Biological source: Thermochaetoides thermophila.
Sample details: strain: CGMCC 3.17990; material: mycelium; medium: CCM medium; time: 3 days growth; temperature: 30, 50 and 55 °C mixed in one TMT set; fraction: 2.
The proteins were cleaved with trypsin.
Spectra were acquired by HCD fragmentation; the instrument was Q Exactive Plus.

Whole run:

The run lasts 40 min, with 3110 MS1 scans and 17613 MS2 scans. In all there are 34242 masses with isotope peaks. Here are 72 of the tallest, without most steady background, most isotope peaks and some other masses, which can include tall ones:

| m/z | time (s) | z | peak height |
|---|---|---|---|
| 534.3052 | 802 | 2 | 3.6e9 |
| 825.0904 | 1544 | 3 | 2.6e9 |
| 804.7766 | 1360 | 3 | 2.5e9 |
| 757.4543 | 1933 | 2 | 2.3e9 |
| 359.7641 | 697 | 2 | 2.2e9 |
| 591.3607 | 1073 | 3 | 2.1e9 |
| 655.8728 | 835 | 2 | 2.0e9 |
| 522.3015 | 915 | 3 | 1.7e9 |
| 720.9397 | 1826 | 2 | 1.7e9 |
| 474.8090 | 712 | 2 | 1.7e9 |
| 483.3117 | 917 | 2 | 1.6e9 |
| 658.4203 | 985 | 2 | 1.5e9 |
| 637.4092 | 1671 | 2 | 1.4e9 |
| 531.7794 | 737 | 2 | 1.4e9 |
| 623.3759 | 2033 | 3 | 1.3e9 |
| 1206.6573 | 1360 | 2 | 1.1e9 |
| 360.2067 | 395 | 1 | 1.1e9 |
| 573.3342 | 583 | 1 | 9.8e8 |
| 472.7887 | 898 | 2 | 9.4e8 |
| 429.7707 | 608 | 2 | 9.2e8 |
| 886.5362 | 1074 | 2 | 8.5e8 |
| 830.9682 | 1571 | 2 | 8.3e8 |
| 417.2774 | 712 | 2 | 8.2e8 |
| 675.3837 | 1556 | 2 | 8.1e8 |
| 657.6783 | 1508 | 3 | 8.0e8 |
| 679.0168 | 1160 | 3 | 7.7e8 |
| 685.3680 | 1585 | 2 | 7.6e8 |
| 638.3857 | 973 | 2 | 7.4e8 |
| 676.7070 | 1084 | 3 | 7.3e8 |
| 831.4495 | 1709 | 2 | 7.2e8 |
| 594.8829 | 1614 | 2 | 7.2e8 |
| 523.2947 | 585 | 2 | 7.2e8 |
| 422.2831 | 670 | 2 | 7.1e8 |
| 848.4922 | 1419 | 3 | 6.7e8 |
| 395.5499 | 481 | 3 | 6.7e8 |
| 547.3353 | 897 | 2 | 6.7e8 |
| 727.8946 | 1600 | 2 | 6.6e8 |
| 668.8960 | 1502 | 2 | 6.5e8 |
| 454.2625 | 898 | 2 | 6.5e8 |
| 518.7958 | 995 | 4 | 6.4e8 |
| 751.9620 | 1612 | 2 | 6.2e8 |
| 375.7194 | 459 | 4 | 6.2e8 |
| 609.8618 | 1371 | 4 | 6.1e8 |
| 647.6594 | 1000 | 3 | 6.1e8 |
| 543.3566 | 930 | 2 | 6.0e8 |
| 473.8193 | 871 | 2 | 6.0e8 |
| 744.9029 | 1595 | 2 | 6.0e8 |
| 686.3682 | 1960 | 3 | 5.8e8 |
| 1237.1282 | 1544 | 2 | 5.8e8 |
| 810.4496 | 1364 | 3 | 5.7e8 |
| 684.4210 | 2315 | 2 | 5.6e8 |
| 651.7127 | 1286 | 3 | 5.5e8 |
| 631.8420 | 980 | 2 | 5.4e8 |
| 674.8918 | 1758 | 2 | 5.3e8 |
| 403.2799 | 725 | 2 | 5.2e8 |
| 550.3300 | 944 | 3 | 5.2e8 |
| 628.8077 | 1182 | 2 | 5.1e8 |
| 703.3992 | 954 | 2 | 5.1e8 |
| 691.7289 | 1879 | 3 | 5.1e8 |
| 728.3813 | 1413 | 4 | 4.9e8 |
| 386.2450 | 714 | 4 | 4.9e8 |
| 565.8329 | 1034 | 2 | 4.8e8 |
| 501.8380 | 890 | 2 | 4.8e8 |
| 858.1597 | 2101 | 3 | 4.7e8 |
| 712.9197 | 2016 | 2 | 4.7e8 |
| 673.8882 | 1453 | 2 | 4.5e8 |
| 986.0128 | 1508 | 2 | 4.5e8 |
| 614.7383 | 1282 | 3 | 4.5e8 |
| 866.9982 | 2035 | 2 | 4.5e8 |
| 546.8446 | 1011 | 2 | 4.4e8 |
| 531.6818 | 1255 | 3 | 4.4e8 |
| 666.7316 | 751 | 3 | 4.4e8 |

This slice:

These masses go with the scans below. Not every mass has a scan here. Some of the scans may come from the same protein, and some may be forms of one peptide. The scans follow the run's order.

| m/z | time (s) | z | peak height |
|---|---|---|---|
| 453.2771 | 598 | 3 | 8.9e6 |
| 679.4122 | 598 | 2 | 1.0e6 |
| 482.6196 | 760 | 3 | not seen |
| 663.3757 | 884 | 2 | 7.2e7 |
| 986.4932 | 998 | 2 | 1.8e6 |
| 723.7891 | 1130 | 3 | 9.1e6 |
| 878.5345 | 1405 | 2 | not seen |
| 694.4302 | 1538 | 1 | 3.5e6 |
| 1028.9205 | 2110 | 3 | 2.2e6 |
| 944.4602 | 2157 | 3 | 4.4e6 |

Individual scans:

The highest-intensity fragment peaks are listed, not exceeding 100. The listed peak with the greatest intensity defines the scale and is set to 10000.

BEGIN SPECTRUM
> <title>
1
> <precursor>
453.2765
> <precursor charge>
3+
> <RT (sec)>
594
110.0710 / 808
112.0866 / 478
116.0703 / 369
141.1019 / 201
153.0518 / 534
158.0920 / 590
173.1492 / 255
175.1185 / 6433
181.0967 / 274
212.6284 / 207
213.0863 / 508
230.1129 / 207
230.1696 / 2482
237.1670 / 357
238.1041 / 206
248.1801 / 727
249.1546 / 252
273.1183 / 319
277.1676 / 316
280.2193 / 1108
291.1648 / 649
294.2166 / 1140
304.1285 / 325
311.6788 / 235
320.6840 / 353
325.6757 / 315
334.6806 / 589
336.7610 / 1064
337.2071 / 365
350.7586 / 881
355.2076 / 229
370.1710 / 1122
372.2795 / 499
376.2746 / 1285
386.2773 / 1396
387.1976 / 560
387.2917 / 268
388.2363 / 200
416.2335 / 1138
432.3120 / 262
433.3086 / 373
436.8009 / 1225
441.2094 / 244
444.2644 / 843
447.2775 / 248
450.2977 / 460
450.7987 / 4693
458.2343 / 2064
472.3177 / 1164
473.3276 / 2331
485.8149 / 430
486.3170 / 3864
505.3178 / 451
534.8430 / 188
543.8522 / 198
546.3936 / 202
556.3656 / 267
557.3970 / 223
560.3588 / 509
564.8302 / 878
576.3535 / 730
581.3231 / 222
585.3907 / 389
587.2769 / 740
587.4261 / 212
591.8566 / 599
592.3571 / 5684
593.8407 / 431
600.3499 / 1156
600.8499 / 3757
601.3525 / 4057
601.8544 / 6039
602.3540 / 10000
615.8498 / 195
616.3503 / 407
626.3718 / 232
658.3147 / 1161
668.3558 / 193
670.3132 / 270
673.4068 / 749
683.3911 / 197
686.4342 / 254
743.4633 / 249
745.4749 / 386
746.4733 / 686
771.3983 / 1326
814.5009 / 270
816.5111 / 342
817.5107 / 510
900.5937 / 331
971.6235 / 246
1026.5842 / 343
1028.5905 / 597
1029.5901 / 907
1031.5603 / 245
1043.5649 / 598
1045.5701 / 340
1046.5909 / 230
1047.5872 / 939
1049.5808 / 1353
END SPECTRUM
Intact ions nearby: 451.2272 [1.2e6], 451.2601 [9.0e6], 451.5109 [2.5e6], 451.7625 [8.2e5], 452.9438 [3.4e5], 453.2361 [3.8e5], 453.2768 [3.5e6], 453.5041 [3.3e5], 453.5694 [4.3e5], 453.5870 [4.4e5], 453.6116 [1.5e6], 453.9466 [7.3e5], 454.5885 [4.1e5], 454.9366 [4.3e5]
Peak identities:
m/z 112.0866: imm(R-NH3)
m/z 158.0920: y1-NH3
m/z 175.1185: y1
m/z 230.1696: whole tag
m/z 273.1183: y2-NH3
m/z 294.2166: b1++
m/z 350.7586: b2++
m/z 370.1710: y3-NH3
m/z 386.2773: b3++
m/z 387.1976: y3
m/z 441.2094: y4-NH3
m/z 447.2775: parent-H2O+++
m/z 450.7987: b4++
m/z 458.2343: y4
m/z 486.3170: b5++
m/z 534.8430: b6++
m/z 587.2769: y5
m/z 587.4261: b1
m/z 592.3571: b7++
m/z 658.3147: y6
m/z 771.3983: y7
m/z 900.5937: b4
m/z 971.6235: b5
Peptide candidates:
1. [TMT6plex]-K[TMT6plex]LAEAPDR - 0.99
Protein: Thiosulfate sulfurtransferase-like protein (CTHT_0029770, G0S8G2, Chaetomium thermophilum)

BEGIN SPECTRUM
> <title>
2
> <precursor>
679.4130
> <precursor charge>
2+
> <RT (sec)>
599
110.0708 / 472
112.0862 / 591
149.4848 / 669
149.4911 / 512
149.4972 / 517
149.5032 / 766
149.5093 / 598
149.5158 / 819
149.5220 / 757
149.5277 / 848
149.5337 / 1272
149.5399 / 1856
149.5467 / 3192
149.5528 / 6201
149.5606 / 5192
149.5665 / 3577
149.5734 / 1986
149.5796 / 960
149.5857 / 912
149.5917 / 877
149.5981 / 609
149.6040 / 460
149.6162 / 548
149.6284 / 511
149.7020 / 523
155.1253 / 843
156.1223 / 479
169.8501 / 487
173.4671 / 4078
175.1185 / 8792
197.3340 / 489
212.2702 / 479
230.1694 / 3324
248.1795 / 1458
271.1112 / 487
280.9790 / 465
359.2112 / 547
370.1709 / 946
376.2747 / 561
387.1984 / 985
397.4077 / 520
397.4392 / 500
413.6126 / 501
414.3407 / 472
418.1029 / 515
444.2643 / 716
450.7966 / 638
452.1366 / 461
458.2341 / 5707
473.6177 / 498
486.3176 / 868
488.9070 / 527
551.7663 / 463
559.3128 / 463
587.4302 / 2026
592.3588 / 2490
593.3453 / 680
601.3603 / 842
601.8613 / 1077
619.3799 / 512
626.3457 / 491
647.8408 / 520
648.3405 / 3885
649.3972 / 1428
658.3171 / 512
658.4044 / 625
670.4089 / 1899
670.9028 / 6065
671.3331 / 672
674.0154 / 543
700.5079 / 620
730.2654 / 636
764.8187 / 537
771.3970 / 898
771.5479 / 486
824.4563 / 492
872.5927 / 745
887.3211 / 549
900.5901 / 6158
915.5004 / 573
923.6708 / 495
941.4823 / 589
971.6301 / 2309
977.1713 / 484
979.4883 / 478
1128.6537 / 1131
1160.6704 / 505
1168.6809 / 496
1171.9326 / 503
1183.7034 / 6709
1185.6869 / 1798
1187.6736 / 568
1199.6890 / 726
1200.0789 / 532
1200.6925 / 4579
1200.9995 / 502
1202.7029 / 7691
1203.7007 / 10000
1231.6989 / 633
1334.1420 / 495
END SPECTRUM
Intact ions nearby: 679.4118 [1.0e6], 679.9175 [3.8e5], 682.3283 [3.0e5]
Same neutral mass as scan 1, in a different charge state and at about the same time. The peaks in common include scan 1's b5, b5++, b7++, y1, y3, y4, y6 and y7.
Peak identities:
m/z 112.0862: imm(R-NH3)
m/z 175.1185: y1
m/z 230.1694: whole tag
m/z 370.1709: y3-NH3
m/z 387.1984: y3
m/z 450.7966: b4++
m/z 458.2341: y4
m/z 486.3176: b5++
m/z 587.4302: b1
m/z 592.3588: b7++
m/z 658.3171: y6
m/z 670.4089: parent-H2O++
m/z 670.9028: parent-NH3++
m/z 700.5079: b2
m/z 771.3970: y7
m/z 771.5479: b3
m/z 872.5927: a4
m/z 900.5901: b4
m/z 971.6301: b5
m/z 1183.7034: b7
Peptide candidates:
1. [TMT6plex]-K[TMT6plex]LAEAPDR - 0.95
Protein: Thiosulfate sulfurtransferase-like protein (CTHT_0029770, G0S8G2, Chaetomium thermophilum)

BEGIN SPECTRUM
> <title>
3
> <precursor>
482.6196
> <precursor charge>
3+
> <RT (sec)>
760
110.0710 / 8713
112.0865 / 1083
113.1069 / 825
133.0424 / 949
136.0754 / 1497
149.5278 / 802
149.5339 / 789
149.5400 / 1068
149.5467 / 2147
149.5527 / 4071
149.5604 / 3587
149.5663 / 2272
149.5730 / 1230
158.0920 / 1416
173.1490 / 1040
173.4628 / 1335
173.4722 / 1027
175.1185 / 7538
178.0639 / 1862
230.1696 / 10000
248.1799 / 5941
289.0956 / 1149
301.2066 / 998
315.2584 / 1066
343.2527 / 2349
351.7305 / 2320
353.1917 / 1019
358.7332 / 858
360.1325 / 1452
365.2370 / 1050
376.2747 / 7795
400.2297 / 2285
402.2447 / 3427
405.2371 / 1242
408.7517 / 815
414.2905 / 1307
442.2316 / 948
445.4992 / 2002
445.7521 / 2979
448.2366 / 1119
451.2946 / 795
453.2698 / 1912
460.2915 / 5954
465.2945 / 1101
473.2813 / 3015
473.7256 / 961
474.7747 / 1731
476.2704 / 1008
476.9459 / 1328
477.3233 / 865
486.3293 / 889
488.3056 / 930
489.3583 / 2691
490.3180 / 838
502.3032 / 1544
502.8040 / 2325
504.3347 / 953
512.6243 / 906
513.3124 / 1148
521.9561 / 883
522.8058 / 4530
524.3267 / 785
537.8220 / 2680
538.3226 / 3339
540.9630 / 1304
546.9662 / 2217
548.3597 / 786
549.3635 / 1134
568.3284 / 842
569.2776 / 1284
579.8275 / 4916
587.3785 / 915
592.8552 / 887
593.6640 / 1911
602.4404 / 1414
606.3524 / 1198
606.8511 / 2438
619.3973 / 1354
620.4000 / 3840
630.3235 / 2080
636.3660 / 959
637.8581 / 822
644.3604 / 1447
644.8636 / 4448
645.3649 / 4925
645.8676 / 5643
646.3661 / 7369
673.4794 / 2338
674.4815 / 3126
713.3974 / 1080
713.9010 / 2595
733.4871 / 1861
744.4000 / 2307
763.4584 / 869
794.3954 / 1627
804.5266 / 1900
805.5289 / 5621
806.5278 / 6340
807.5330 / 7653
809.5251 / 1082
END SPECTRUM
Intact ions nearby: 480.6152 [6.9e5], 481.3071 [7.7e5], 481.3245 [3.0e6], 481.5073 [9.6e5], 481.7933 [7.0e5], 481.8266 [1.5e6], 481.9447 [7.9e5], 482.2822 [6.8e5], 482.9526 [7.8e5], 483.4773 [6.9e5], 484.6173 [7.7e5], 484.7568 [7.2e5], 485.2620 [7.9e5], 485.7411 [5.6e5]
Peak identities:
m/z 112.0865: imm(R-NH3)
m/z 158.0920: y1-NH3
m/z 175.1185: y1
m/z 230.1696: whole tag
m/z 351.7305: b2++
m/z 402.2447: y3
m/z 408.7517: b3++
m/z 465.2945: b4++
m/z 476.9459: parent-NH3+++
m/z 522.8058: b5++
m/z 579.8275: b6++
m/z 636.3660: b7++
m/z 744.4000: y6
Peptide candidates:
1. [TMT6plex]-K[TMT6plex]DNLDNIR - 0.90
Protein: Transcription factor SKN7 (SKN7, G0SB31, Chaetomium thermophilum)

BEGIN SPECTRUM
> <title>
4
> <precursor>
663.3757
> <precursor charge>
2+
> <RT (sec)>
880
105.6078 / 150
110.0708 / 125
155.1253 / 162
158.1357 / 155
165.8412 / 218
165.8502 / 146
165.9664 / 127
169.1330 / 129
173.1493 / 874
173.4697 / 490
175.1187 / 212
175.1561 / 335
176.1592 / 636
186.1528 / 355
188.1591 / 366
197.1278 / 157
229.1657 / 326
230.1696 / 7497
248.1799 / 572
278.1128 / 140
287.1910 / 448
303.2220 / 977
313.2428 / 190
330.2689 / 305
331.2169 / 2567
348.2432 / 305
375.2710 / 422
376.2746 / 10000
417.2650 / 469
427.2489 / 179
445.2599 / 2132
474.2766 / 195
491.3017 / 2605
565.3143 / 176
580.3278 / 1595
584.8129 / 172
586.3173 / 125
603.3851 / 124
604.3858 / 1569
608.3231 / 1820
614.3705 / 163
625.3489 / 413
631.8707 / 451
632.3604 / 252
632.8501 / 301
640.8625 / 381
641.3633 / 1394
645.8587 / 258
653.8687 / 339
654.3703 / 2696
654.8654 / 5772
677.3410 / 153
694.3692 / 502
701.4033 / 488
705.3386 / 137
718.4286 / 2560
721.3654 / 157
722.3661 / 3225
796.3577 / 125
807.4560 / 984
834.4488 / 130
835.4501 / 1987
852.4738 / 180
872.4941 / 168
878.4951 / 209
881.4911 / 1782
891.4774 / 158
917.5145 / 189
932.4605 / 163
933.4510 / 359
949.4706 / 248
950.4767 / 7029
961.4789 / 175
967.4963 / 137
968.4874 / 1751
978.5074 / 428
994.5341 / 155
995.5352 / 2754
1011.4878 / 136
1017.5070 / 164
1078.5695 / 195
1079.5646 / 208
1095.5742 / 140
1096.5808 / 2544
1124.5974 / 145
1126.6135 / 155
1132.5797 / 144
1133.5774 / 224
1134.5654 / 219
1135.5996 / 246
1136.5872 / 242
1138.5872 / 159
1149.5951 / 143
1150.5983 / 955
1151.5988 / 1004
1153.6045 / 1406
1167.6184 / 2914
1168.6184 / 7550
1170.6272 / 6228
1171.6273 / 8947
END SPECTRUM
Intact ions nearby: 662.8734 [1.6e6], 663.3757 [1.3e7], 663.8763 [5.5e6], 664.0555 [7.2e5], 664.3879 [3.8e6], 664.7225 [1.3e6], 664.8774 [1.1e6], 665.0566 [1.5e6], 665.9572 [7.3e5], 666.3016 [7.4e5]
Peak identities:
m/z 230.1696: whole tag
m/z 278.1128: int(NY)
m/z 303.2220: a1
m/z 331.2169: b1
m/z 376.2746: y1
m/z 417.2650: a2
m/z 427.2489: b2-H2O
m/z 445.2599: b2
m/z 474.2766: y2-NH3
m/z 491.3017: y2
m/z 580.3278: a3
m/z 604.3858: y3
m/z 608.3231: b3
m/z 654.3703: parent-H2O++
m/z 654.8654: parent-NH3++
m/z 694.3692: a4
m/z 701.4033: y4-NH3
m/z 705.3386: b4-NH3
m/z 718.4286: y4
m/z 722.3661: b4
m/z 807.4560: a5
m/z 835.4501: b5
m/z 881.4911: y5
m/z 932.4605: b6-H2O
m/z 933.4510: b6-NH3
m/z 950.4767: b6
m/z 978.5074: y6-NH3
m/z 995.5352: y6
Peptide candidates:
1. [TMT6plex]-TNYNIDK[TMT6plex] - 0.99
Protein: GTP-binding protein (CTHT_0032610, G0S584, Chaetomium thermophilum)

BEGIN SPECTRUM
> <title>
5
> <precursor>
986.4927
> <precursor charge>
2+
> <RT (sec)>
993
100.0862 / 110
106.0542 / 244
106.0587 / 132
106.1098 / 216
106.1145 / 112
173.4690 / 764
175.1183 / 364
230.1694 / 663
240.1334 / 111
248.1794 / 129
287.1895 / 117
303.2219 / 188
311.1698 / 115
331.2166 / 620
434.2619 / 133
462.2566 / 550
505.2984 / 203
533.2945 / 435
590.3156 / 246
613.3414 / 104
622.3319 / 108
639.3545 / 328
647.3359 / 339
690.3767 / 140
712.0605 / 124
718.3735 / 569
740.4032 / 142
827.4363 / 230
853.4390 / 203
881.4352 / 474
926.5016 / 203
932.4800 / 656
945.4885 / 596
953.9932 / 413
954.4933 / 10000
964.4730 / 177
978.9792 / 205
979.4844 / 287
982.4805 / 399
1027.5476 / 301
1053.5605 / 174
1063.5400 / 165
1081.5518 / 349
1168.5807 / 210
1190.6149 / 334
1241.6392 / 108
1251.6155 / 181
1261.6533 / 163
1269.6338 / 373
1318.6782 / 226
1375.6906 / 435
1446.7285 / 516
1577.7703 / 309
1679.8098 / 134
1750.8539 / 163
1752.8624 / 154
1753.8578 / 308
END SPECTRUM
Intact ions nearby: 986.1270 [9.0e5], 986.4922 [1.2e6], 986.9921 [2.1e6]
Peak identities:
m/z 175.1183: y1
m/z 230.1694: whole tag
m/z 240.1334: int(PAA)
m/z 303.2219: a1
m/z 311.1698: int(PAAA)
m/z 331.2166: b1
m/z 434.2619: a2
m/z 462.2566: b2
m/z 505.2984: a3
m/z 533.2945: b3
m/z 590.3156: b4
m/z 639.3545: y7-CH4SO
m/z 647.3359: b5
m/z 690.3767: a6
m/z 718.3735: b6
m/z 740.4032: y8-CH4SO
m/z 827.4363: y9-CH4SO
m/z 853.4390: a7
m/z 881.4352: b7
m/z 926.5016: y10-CH4SO
m/z 954.4933: a8
m/z 964.4730: b8-H2O
m/z 982.4805: b8
m/z 1027.5476: y11-CH4SO
m/z 1053.5605: a9
m/z 1063.5400: b9-H2O
m/z 1081.5518: b9
m/z 1168.5807: b10
m/z 1190.6149: y12-CH4SO
m/z 1241.6392: a11
m/z 1251.6155: b11-H2O
m/z 1261.6533: y13-CH4SO
m/z 1269.6338: b11
m/z 1318.6782: y14-CH4SO
m/z 1375.6906: y15-CH4SO
m/z 1446.7285: y16-CH4SO
m/z 1577.7703: y17-CH4SO
Peptide candidates:
1. [TMT6plex]-TMAGGAYTVSTPAAAAM[Oxidation]R - 0.99
Protein: 60S ribosomal protein L43-like protein (CTHT_0026110, G0S6B0, Chaetomium thermophilum)

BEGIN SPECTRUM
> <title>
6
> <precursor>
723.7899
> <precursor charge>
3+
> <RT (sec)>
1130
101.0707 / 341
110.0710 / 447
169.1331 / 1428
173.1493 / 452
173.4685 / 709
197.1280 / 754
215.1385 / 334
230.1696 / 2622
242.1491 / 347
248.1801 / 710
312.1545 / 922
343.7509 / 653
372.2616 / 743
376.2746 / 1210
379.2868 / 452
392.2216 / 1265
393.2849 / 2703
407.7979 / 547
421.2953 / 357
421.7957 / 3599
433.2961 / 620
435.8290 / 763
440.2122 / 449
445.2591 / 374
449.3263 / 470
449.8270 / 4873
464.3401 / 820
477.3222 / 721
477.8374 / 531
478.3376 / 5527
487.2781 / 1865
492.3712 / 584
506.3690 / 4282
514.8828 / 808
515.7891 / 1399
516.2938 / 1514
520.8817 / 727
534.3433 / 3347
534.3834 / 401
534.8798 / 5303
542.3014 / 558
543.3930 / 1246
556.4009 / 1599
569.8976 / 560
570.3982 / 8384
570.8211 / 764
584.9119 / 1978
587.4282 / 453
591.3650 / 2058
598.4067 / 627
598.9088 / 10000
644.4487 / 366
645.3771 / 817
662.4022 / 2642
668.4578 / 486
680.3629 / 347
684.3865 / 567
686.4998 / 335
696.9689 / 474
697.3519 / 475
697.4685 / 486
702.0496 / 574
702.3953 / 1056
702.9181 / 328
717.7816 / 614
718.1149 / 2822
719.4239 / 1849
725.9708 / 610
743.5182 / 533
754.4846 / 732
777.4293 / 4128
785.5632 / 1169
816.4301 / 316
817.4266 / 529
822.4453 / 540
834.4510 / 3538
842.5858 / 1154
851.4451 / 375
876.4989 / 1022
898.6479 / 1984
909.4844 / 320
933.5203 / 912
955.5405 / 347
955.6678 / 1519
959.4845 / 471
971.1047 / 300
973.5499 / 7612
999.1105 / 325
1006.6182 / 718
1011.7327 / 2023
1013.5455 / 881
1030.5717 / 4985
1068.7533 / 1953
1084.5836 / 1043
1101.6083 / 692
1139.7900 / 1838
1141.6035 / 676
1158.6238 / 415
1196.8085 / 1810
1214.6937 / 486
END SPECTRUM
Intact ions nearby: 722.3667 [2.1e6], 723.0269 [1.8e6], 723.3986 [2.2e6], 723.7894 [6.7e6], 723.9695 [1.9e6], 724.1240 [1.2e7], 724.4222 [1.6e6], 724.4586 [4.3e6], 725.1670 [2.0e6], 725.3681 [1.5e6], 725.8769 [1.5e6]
Peak identities:
m/z 101.0707: imm(Q)
m/z 230.1696: whole tag
m/z 343.7509: b2++
m/z 376.2746: y1
m/z 393.2849: b3++
m/z 449.8270: b4++
m/z 477.3222: y2
m/z 506.3690: b5++
m/z 515.7891: y7++
m/z 516.2938: y7++ isotope
m/z 534.3433: y3
m/z 570.3982: b6++
m/z 587.4282: b1
m/z 645.3771: y4-NH3
m/z 662.4022: y4
m/z 668.4578: b8++
m/z 684.3865: y10-NH3++
m/z 686.4998: b2
m/z 717.7816: parent-H2O+++
m/z 718.1149: parent-NH3+++
m/z 754.4846: b9++
m/z 785.5632: b3
m/z 817.4266: y5-NH3
m/z 834.4510: y5
m/z 898.6479: b4
m/z 933.5203: y6
m/z 1011.7327: b5
m/z 1013.5455: y7-NH3
m/z 1030.5717: y7
m/z 1139.7900: b6
m/z 1141.6035: y8-NH3
m/z 1158.6238: y8
Peptide candidates:
1. [TMT6plex]-K[TMT6plex]VVIIQPVD[Carbamidomethyl]QGTK[TMT6plex] - 0.40
Protein: 60S ribosomal protein L27 (CTHT_0002720, G0RZE9, Chaetomium thermophilum), if the peptide is right

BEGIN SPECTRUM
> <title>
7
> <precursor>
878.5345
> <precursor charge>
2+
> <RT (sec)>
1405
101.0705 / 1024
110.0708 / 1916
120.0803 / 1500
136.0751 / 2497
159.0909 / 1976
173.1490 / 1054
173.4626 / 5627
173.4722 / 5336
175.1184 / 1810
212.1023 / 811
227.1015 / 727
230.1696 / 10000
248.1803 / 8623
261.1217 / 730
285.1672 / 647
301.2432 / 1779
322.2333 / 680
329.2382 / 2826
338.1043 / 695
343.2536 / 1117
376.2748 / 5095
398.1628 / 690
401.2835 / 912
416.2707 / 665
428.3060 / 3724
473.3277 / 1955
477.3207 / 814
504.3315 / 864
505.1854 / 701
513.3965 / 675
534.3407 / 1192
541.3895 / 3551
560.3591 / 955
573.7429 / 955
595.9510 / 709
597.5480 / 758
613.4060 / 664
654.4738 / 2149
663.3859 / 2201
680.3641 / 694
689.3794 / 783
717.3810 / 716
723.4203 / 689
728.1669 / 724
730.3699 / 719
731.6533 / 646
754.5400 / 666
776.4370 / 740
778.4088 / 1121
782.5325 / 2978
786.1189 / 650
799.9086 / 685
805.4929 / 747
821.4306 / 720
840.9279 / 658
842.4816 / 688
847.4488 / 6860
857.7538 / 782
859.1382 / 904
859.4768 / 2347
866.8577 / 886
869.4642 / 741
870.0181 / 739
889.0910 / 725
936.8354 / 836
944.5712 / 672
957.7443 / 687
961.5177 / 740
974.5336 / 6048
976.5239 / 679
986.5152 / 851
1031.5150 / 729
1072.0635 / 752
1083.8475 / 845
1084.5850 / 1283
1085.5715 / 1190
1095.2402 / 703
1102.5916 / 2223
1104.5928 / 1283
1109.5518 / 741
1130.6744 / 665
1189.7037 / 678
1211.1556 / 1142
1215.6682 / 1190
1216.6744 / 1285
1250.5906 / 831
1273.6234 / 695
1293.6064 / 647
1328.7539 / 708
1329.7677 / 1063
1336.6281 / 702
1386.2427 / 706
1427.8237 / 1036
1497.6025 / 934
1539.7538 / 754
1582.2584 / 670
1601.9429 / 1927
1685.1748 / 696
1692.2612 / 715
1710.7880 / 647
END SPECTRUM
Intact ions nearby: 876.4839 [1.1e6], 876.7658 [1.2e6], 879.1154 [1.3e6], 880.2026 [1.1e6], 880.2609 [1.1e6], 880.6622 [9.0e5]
Peak identities:
m/z 101.0705: imm(Q)
m/z 230.1696: whole tag
m/z 301.2432: a1
m/z 329.2382: b1
m/z 376.2748: y1
m/z 428.3060: b2
m/z 477.3207: y2
m/z 513.3965: a3
m/z 534.3407: y3
m/z 541.3895: b3
m/z 654.4738: b4
m/z 663.3859: y4
m/z 754.5400: a5
m/z 778.4088: y5
m/z 782.5325: b5
m/z 859.4768: y6-H2O
m/z 870.0181: parent-NH3++
m/z 974.5336: y7
m/z 1084.5850: y8-H2O
m/z 1085.5715: y8-NH3
m/z 1102.5916: y8
m/z 1215.6682: y9
m/z 1216.6744: y9 isotope
m/z 1328.7539: y10
m/z 1329.7677: y10 isotope
m/z 1427.8237: y11
Peptide candidates:
1. [TMT6plex]-VVIIQPVDQ[Deamidated]GTK[TMT6plex] - 0.99
Protein: 60S ribosomal protein L27 (CTHT_0002720, G0RZE9, Chaetomium thermophilum)

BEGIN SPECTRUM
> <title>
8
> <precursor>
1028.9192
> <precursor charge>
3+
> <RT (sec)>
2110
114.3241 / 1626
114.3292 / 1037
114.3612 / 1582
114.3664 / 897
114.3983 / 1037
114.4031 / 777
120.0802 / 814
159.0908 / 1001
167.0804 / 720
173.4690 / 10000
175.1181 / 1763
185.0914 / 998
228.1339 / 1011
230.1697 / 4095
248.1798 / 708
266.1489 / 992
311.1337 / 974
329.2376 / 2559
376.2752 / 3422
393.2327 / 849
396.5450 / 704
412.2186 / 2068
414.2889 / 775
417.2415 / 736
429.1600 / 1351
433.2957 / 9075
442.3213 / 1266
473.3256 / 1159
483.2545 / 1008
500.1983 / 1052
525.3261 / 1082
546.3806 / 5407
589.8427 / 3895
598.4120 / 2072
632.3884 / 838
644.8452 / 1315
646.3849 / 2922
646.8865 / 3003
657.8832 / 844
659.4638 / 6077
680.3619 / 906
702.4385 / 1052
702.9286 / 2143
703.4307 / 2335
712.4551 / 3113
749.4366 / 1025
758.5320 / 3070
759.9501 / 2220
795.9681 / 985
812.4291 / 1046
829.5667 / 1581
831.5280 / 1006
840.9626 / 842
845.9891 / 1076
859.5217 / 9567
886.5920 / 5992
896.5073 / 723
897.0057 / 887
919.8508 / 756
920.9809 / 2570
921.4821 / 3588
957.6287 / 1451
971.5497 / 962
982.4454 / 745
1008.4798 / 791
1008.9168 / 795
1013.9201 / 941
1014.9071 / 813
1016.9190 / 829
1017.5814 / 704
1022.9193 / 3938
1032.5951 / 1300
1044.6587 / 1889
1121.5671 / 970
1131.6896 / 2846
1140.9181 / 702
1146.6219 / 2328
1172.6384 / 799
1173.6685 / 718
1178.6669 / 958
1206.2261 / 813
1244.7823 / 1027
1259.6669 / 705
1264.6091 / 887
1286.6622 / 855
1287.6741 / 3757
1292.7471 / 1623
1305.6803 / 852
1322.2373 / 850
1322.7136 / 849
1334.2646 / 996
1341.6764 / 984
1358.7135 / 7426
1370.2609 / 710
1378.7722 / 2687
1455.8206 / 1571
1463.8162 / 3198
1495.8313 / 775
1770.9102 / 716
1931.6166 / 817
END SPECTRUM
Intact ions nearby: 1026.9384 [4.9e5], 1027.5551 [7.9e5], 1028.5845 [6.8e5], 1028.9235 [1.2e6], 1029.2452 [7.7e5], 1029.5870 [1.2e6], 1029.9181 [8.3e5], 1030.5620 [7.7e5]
Peak identities:
m/z 120.0802: imm(F)
m/z 167.0804: int(PS-H2O)
m/z 185.0914: int(PS)
m/z 228.1339: int(LN)
m/z 230.1697: whole tag
m/z 376.2752: y1
m/z 412.2186: int(PSVQ)
m/z 414.2889: b2
m/z 429.1600: int(PSED)
m/z 433.2957: y2
m/z 483.2545: int(PSVQA)
m/z 500.1983: int(PSEDA)
m/z 546.3806: y3
m/z 598.4120: b4
m/z 659.4638: y4
m/z 712.4551: b5
m/z 758.5320: y5
m/z 829.5667: y6
m/z 831.5280: a6
m/z 859.5217: b6
m/z 886.5920: y7
m/z 957.6287: y8
m/z 1022.9193: parent-H2O+++
m/z 1044.6587: y9
m/z 1131.6896: y10
m/z 1172.6384: b9
m/z 1244.7823: y11
m/z 1287.6741: b10
m/z 1341.6764: b11-NH3
m/z 1358.7135: b11
Peptide candidates:
1. [TMT6plex]-ALALNFPSEDAPSVQALSSAGAVILGK[TMT6plex] - 0.99
Protein: Amidase domain-containing protein (CTHT_0012500, G0S165, Chaetomium thermophilum)

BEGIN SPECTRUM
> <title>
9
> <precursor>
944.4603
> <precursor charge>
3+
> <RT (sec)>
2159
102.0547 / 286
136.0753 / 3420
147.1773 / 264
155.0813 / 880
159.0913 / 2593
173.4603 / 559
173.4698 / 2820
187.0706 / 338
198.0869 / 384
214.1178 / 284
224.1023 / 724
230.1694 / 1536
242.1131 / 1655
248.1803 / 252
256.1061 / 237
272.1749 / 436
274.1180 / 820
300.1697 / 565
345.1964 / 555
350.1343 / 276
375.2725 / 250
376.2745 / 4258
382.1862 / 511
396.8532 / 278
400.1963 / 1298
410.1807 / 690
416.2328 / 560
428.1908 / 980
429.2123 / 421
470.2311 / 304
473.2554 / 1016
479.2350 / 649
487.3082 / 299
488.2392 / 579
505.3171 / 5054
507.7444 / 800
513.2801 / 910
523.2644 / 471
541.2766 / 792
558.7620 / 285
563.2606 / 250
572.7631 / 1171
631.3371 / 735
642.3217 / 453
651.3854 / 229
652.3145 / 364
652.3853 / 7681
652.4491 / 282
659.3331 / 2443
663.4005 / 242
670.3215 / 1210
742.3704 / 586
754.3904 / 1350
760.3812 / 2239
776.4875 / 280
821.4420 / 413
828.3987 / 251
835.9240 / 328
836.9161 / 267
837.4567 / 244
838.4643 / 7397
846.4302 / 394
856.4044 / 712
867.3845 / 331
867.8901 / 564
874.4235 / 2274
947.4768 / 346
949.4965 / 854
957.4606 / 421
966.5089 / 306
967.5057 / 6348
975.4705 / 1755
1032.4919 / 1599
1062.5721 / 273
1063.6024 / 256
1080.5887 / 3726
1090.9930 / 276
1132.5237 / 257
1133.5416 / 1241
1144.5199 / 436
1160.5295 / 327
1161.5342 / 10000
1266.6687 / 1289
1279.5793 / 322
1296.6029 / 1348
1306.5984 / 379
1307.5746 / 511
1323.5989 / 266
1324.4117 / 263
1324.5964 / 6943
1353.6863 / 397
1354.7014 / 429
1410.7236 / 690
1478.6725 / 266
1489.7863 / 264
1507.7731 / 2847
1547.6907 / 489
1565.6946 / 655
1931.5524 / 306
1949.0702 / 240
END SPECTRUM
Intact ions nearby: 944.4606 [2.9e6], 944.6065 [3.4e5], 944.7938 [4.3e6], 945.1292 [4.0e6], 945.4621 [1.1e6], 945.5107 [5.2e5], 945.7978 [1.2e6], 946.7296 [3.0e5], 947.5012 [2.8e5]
Peak identities:
m/z 102.0547: imm(E)
m/z 136.0753: imm(Y)
m/z 155.0813: int(PG)
m/z 159.0913: imm(W)
m/z 187.0706: int(GE)
m/z 224.1023: int(PGS-H2O)
m/z 230.1694: whole tag
m/z 242.1131: int(PGS)
m/z 256.1061: int(SW-H2O)
m/z 272.1749: int(WL-CO)
m/z 274.1180: int(SW)
m/z 300.1697: int(WL)
m/z 345.1964: b1
m/z 350.1343: int(GEY)
m/z 376.2745: y1
m/z 416.2328: b2
m/z 428.1908: int(PGSW)
m/z 429.2123: int(WLE)
m/z 473.2554: b3
m/z 487.3082: y2-H2O
m/z 505.3171: y2
m/z 541.2766: int(PGSWL)
m/z 631.3371: a4
m/z 652.3853: y3
m/z 659.3331: b4
m/z 670.3215: int(PGSWLE)
m/z 742.3704: b5-H2O
m/z 754.3904: y10++
m/z 760.3812: b5
m/z 821.4420: y4-NH3
m/z 835.9240: y11++
m/z 838.4643: y4
m/z 846.4302: a6
m/z 856.4044: b6-H2O
m/z 874.4235: b6
m/z 947.4768: a7
m/z 949.4965: y5-H2O
m/z 957.4606: b7-H2O
m/z 967.5057: y5
m/z 975.4705: b7
m/z 1032.4919: b8
m/z 1062.5721: y6-H2O
m/z 1080.5887: y6
m/z 1133.5416: a9
m/z 1161.5342: b9
m/z 1266.6687: y7
m/z 1296.6029: a10
m/z 1306.5984: b10-H2O
m/z 1307.5746: b10-NH3
m/z 1324.5964: b10
m/z 1410.7236: y9
m/z 1478.6725: b12
m/z 1507.7731: y10
m/z 1547.6907: b13-H2O
m/z 1565.6946: b13
Peptide candidates:
1. [TMT6plex]-DAGWTNTGEYPGSWLEWFEK[TMT6plex] - 0.99
Protein: Thiosulfate sulfurtransferase-like protein (CTHT_0029770, G0S8G2, Chaetomium thermophilum)

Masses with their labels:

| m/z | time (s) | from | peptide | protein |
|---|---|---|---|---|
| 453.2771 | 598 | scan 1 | [TMT6plex]-K[TMT6plex]LAEAPDR | Thiosulfate sulfurtransferase-like protein (G0S8G2) |
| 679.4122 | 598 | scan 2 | [TMT6plex]-K[TMT6plex]LAEAPDR | Thiosulfate sulfurtransferase-like protein (G0S8G2) |
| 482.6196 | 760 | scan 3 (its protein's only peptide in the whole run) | [TMT6plex]-K[TMT6plex]DNLDNIR | SKN7 (rests on one peptide) |
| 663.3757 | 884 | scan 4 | [TMT6plex]-TNYNIDK[TMT6plex] | GTP-binding protein (G0S584) |
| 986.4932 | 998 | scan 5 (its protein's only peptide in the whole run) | [TMT6plex]-TMAGGAYTVSTPAAAAM[Oxidation]R | 60S ribosomal protein L43-like protein (G0S6B0) (rests on one peptide) |
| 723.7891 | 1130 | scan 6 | [TMT6plex]-K[TMT6plex]VVIIQPVD[Carbamidomethyl]QGTK[TMT6plex] (only a guess) | 60S ribosomal protein L27 (G0RZE9), if the peptide is right |
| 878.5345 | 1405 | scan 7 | [TMT6plex]-VVIIQPVDQ[Deamidated]GTK[TMT6plex] | 60S ribosomal protein L27 (G0RZE9) |
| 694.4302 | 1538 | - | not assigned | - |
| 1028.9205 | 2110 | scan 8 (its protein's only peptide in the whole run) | [TMT6plex]-ALALNFPSEDAPSVQALSSAGAVILGK[TMT6plex] | Amidase domain-containing protein (G0S165) (rests on one peptide) |
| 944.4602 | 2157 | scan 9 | [TMT6plex]-DAGWTNTGEYPGSWLEWFEK[TMT6plex] | Thiosulfate sulfurtransferase-like protein (G0S8G2) |

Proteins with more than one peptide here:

- Scans 1, 2 and 9: 2 peptides of Thiosulfate sulfurtransferase-like protein (CTHT_0029770, G0S8G2, Chaetomium thermophilum). These scans cover residues 119-126 and 201-220 of its 226 residues.